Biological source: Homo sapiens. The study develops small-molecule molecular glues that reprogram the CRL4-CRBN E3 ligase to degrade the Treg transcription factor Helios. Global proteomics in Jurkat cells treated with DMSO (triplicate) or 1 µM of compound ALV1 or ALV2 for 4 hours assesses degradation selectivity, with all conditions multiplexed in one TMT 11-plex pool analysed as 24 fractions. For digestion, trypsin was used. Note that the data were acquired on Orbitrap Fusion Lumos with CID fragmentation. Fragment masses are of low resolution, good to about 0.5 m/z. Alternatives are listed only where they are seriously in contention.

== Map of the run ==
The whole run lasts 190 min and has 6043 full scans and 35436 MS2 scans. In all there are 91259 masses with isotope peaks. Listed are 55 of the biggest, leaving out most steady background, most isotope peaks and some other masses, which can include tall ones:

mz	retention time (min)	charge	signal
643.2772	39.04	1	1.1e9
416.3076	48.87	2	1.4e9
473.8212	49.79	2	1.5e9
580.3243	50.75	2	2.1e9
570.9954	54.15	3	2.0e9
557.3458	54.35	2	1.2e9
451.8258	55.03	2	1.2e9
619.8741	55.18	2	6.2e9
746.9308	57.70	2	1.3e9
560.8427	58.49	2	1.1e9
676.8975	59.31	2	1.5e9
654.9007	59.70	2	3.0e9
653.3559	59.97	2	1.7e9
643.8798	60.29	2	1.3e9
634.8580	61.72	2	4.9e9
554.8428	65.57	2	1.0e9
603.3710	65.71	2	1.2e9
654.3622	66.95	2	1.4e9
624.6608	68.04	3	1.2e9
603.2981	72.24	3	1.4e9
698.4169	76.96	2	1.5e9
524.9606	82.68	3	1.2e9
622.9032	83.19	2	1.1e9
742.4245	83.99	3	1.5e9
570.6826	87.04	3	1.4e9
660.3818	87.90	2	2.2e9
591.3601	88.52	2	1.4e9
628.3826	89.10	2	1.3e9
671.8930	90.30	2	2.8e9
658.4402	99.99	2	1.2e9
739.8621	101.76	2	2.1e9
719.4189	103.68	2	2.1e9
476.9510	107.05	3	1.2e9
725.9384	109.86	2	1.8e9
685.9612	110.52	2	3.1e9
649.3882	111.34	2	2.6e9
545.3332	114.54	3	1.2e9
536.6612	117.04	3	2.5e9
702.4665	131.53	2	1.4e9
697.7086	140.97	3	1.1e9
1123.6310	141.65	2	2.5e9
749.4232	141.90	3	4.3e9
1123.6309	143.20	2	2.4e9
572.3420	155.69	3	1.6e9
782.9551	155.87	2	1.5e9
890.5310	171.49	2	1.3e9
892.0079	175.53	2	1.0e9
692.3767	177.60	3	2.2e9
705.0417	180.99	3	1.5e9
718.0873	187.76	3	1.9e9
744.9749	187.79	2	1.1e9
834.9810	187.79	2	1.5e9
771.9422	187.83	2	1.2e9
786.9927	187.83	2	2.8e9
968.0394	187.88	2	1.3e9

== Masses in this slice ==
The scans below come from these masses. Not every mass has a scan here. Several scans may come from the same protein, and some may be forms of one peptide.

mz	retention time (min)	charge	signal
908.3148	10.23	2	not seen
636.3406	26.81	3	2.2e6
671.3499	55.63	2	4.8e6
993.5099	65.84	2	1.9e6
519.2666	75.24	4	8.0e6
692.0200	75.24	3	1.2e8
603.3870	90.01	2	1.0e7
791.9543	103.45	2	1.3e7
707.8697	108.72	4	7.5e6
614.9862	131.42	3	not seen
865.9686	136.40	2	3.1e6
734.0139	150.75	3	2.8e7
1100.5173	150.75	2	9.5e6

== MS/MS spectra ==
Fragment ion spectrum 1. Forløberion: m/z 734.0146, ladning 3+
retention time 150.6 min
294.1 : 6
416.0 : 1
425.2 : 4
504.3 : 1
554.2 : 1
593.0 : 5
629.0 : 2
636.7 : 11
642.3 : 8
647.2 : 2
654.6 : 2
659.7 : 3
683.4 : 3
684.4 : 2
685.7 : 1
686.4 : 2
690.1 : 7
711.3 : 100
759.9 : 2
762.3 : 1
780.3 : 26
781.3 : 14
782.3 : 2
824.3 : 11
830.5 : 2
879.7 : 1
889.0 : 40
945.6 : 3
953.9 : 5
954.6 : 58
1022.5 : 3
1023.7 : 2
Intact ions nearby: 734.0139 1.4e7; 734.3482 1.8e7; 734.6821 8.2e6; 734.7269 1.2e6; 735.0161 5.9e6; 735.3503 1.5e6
Interpreted peaks:
ion	m/z
y2	294.1
y3	425.2
y6	780.3
y8	1022.5
b5	683.4
b6	830.5
b11^2+	711.3
b13^2+	824.3
b14^2+	889.0
b15^2+	953.9
y6 iso1	781.3
Shortlist:
1. [+229.1629]-SVPGIFNPHEIPEEMC[+57.0215]D (0.99)
Source protein: Exportin-1 (XPO1, O14980)

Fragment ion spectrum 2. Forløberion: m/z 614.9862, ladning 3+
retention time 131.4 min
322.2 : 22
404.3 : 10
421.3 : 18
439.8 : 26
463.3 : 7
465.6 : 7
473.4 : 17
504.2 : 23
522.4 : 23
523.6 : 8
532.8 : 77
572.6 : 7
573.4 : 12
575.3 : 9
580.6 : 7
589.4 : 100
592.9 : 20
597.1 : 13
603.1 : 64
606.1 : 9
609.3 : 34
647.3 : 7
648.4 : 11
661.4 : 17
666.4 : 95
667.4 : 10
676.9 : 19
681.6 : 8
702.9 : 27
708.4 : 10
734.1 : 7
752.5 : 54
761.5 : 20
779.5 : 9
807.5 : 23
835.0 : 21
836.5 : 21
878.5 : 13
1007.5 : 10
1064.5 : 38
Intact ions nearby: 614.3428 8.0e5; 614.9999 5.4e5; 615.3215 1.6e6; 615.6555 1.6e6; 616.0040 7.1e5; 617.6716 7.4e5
Interpreted peaks:
ion	m/z
y2	322.2
y3	421.3
y4	522.4
y6	666.4
y7	779.5
y8	836.5
b4	708.4
b5	807.5
b6	878.5
b6^2+	439.8
b7	1007.5
b8	1064.5
b8^2+	532.8
b9^2+	589.4
b11^2+	661.4
b14^2+	835.0
y6-18	648.4
b9-18^2+	580.6
b12-18^2+	702.9
b13-18^2+	752.5
y3-17 or b5^2+	404.3
b7^2+ or y4-18	504.2
b13^2+ or y7-18	761.5
y4 iso1	523.6
y6 iso1	667.4
Shortlist:
1. [+229.1629]-GEYEVAEGIGSTVFR (0.99)
Source protein: BTB/POZ domain-containing protein 10 (BTBD10, Q9BSF8)

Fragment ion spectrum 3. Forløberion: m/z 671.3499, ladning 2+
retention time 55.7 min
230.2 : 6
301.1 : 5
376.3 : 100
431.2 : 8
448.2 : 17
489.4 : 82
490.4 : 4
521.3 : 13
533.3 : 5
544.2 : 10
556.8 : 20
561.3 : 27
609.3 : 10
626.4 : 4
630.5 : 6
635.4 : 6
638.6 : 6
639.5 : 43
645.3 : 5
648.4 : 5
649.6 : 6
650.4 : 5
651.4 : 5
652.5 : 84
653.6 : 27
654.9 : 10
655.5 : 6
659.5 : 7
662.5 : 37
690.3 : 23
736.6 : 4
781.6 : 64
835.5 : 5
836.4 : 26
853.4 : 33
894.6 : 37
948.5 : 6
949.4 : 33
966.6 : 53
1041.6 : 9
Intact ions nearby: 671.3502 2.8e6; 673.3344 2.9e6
Interpreted peaks:
ion	m/z
y1	376.3
y2	489.4
y3	652.5
y4	781.6
y5	894.6
y6	1041.6
y6^2+	521.3
y7^2+	556.8
b2	230.2
b3	301.1
b4	448.2
b5	561.3
b6	690.3
b7	853.4
b8	966.6
y3-17	635.4
b4-17	431.2
b5-17	544.2
b7-18	835.5
b7-17	836.4
b8-18	948.5
b8-17	949.4
a5	533.3
p-18^2+	662.5
y2 iso1	490.4
y3 iso1	653.6
Shortlist:
1. DNAM[+15.9949]LEYLK[+229.1629] (0.99)
Source protein: Ezrin (EZR, P15311)

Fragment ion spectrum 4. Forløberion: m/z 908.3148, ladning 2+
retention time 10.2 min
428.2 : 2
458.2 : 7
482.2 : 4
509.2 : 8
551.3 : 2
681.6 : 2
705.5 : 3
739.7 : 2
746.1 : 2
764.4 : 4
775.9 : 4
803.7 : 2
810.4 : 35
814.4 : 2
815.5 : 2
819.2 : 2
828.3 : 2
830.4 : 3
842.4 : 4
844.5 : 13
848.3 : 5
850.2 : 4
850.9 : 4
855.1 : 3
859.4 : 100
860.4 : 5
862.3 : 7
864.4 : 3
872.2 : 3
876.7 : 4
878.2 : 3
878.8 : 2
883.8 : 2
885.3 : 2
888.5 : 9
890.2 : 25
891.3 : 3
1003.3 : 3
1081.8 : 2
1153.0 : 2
Interpreted peaks: no assignments
Shortlist: not identified

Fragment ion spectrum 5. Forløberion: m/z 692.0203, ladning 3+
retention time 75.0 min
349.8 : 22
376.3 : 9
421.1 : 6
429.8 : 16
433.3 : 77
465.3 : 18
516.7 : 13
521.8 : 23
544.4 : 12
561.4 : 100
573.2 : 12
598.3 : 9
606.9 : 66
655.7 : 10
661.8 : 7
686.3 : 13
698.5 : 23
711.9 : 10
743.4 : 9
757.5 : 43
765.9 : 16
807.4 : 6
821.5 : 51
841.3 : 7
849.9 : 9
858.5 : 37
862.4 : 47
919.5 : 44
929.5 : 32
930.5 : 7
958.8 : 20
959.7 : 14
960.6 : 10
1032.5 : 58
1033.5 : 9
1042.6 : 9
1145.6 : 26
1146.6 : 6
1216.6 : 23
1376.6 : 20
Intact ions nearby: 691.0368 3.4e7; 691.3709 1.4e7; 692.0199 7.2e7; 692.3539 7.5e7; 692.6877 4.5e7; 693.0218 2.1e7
Interpreted peaks:
ion	m/z
y1	376.3
y2	433.3
y3	561.4
y4	698.5
y4^2+	349.8
y5	858.5
y5^2+	429.8
y6	929.5
y6^2+	465.3
y7	1042.6
y7^2+	521.8
y9^2+	606.9
b5	862.4
b6	919.5
b7	1032.5
b7^2+	516.7
b8	1145.6
b8^2+	573.2
b9	1216.6
b10	1376.6
b12^2+	821.5
y3-17	544.4
b11^2+ or y11^2+	757.5
p-18^3+	686.3
y6 iso1	930.5
b7 iso1	1033.5
b8 iso1	1146.6
Shortlist:
1. [+229.1629]-ESDWDGIIAC[+57.0215]HQGK[+229.1629] (0.99)
Source protein: WD repeat-containing protein 36 (WDR36, Q8NI36)

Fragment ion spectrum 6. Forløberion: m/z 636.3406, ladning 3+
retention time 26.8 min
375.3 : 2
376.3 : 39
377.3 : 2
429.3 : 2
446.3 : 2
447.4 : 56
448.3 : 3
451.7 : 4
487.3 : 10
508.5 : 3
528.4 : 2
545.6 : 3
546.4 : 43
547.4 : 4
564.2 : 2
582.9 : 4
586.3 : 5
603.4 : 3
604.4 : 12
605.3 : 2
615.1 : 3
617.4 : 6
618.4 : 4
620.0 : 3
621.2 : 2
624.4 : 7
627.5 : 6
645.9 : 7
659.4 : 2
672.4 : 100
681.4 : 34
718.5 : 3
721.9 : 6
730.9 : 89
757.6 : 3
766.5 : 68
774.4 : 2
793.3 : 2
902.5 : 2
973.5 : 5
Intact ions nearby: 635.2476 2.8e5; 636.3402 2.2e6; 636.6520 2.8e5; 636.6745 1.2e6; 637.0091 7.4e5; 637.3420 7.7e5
Interpreted peaks:
ion	m/z
y1	376.3
y2	447.4
y3	546.4
y4	617.4
y5	718.5
y10^2+	624.4
b6	774.4
b7	902.5
b7^2+	451.7
b8	973.5
b8^2+	487.3
b11^2+	645.9
b12^2+	681.4
b13^2+	730.9
b14^2+	766.5
y3-18	528.4
b10-18^2+	586.3
b12-18^2+	672.4
y1 iso1	377.3
y2 iso1	448.3
y3 iso1	547.4
Shortlist:
1. [+229.1629]-AGAC[+57.0215]ANQASETAVAK[+229.1629] (0.99)
Source protein: ATP-citrate synthase (ACLY, P53396)

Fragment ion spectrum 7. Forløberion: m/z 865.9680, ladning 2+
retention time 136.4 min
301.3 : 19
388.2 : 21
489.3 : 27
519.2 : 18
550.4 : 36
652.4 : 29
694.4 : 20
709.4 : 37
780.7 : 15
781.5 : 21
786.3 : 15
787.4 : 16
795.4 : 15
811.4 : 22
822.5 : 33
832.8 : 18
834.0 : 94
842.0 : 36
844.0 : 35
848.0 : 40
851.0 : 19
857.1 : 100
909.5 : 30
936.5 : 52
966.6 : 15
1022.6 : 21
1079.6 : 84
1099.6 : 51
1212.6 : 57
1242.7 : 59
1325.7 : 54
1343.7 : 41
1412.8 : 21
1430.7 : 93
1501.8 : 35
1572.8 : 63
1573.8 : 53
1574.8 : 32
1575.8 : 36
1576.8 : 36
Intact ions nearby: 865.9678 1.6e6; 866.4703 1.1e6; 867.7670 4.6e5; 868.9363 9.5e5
Interpreted peaks:
ion	m/z
y5	519.2
y7	795.4
y8	909.5
y9	1022.6
y10	1079.6
y11	1242.7
y12	1343.7
y13	1430.7
b1	301.3
b3	489.3
b4	652.4
b5	709.4
b6	822.5
b7	936.5
b8	1099.6
b9	1212.6
b10	1325.7
b11	1412.8
b2 or y4-18	388.2
p-18^2+	857.1
Shortlist:
1. [+229.1629]-ASTYGLNYLLSGSR (0.99)
Source protein: Terminal nucleotidyltransferase 4A (TENT4A, Q5XG87)

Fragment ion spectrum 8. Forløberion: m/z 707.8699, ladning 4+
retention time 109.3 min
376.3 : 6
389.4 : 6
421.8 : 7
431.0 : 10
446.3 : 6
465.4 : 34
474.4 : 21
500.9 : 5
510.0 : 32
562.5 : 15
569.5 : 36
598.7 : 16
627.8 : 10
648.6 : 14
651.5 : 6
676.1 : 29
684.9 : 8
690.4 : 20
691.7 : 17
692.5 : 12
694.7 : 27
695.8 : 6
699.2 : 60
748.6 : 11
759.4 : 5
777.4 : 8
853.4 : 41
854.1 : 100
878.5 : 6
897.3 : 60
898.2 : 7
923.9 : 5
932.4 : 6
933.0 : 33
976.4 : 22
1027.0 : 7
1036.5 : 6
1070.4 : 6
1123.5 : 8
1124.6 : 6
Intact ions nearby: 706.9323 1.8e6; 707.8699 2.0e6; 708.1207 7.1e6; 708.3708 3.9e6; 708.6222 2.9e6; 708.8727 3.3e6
Interpreted peaks:
ion	m/z
y11^2+	648.6
y12^2+	691.7
y13^2+	748.6
y15^2+	853.4
y15^3+	569.5
y16^2+	897.3
y16^3+	598.7
y17^2+	932.4
y18^2+	976.4
y19^3+	684.9
y20^2+	1070.4
b2	446.3
b4	690.4
b5	777.4
b6	878.5
b8	1036.5
b9	1123.5
b9^2+	562.5
b5-18	759.4
b9 iso1	1124.6
Shortlist:
1. [+229.1629]-ESPFSTSASPLLSGSQHFDVPPRR (0.90)
Source protein: Exportin-1 (XPO1, O14980)

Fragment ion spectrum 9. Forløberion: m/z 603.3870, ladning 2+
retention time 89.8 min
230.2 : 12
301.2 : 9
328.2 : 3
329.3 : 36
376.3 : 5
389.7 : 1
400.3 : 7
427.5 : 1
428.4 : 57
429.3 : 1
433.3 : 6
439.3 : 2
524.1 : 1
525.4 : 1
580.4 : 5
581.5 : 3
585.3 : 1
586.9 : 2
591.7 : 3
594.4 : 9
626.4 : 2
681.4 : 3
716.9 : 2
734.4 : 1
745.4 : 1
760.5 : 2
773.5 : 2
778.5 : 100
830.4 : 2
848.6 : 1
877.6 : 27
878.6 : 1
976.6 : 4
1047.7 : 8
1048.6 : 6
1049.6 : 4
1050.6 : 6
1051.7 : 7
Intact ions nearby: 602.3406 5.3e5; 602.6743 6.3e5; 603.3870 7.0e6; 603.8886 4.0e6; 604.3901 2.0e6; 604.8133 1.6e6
Interpreted peaks:
ion	m/z
y1	376.3
y2	433.3
y3	580.4
y4	681.4
y5	778.5
y6	877.6
y6^2+	439.3
b1	329.3
b2	428.4
b3	525.4
b4	626.4
b5	773.5
y5-18	760.5
a1	301.2
a2	400.3
p-18^2+	594.4
b2 iso1	429.3
y6 iso1	878.6
Shortlist:
1. [+229.1629]-VVPTFGK[+229.1629] (0.99)
Source protein: Ubiquitin-like FUBI-ribosomal protein eS30 fusion protein (FAU, P62861)

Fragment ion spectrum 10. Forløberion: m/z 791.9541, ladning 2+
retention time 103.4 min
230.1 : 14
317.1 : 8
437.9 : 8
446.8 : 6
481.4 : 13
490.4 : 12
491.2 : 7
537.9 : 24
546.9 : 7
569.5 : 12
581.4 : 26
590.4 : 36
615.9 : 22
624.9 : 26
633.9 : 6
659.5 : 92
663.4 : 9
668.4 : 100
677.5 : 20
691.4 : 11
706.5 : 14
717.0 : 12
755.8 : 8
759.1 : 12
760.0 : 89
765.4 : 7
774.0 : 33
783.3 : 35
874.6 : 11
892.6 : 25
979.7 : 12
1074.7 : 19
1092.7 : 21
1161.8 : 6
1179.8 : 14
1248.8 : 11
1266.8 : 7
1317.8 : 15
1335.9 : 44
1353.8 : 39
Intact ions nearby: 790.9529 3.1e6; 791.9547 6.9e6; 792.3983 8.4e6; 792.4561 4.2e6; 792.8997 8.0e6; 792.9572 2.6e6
Interpreted peaks:
ion	m/z
y2	230.1
y3	317.1
y5	491.2
y7	691.4
b3	569.5
b4	706.5
b6	892.6
b6^2+	446.8
b7	979.7
b7^2+	490.4
b8	1092.7
b8^2+	546.9
b9	1179.8
b9^2+	590.4
b10	1266.8
b10^2+	633.9
b11	1353.8
b11^2+	677.5
b6-18	874.6
b8-18	1074.7
b9-18	1161.8
b10-18	1248.8
b11-18	1335.9
a5	765.4
p-18^2+	783.3
Shortlist:
1. [+229.1629]-ILIHSVSLSSSPN (0.99)
Source protein: WD repeat-containing protein 36 (WDR36, Q8NI36)

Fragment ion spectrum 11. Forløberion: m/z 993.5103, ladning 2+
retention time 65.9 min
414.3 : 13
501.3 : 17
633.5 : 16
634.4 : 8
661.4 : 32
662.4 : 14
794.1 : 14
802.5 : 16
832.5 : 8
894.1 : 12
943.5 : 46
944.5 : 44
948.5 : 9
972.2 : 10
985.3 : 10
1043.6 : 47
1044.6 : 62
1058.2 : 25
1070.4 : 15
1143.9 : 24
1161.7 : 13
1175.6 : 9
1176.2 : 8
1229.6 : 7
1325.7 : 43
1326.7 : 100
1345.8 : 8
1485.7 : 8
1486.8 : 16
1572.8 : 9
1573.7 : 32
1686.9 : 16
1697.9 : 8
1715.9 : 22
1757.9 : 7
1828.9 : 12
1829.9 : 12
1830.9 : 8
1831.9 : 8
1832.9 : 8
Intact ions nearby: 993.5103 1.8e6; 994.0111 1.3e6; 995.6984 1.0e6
Interpreted peaks:
ion	m/z
y9	1043.6
y12	1325.7
y13	1485.7
y14	1572.8
b2	414.3
b3	501.3
b4	661.4
b7	943.5
b14-17	1697.9
a4	633.5
a13	1573.7
a14	1686.9
p-17^2+	985.3
b4 iso1	662.4
Shortlist:
1. [+229.1629]-ALSC[+57.0215]PGQPSNC[+57.0215]VTIPR (0.90)
Source protein: Mothers against decapentaplegic homolog 1 (SMAD1, Q15797)

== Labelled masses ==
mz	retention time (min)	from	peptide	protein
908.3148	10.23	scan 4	unknown	-
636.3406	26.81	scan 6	[+229.1629]-AGAC[+57.0215]ANQASETAVAK[+229.1629]	ACLY
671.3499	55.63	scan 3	DNAM[+15.9949]LEYLK[+229.1629]	EZR
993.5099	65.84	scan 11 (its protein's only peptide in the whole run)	[+229.1629]-ALSC[+57.0215]PGQPSNC[+57.0215]VTIPR	SMAD1 (rests on one peptide)
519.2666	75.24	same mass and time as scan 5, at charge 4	[+229.1629]-ESDWDGIIAC[+57.0215]HQGK[+229.1629]	WDR36
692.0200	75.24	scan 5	[+229.1629]-ESDWDGIIAC[+57.0215]HQGK[+229.1629]	WDR36
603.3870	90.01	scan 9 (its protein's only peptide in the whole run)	[+229.1629]-VVPTFGK[+229.1629]	FAU (rests on one peptide)
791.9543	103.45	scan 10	[+229.1629]-ILIHSVSLSSSPN	WDR36
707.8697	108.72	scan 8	[+229.1629]-ESPFSTSASPLLSGSQHFDVPPRR	XPO1
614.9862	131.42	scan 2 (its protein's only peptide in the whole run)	[+229.1629]-GEYEVAEGIGSTVFR	BTBD10 (rests on one peptide)
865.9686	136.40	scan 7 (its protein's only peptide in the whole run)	[+229.1629]-ASTYGLNYLLSGSR	TENT4A (rests on one peptide)
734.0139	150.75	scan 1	[+229.1629]-SVPGIFNPHEIPEEMC[+57.0215]D	XPO1
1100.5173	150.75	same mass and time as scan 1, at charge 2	[+229.1629]-SVPGIFNPHEIPEEMC[+57.0215]D	XPO1

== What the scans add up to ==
- Scans 1 and 8: 2 peptides of Exportin-1 (XPO1, O14980). These scans cover residues 383-406 and 1055-1071 of its 1071 residues.
- Scans 5 and 10: 2 peptides of WD repeat-containing protein 36 (WDR36, Q8NI36). These scans cover residues 398-411 and 516-528 of its 895 residues.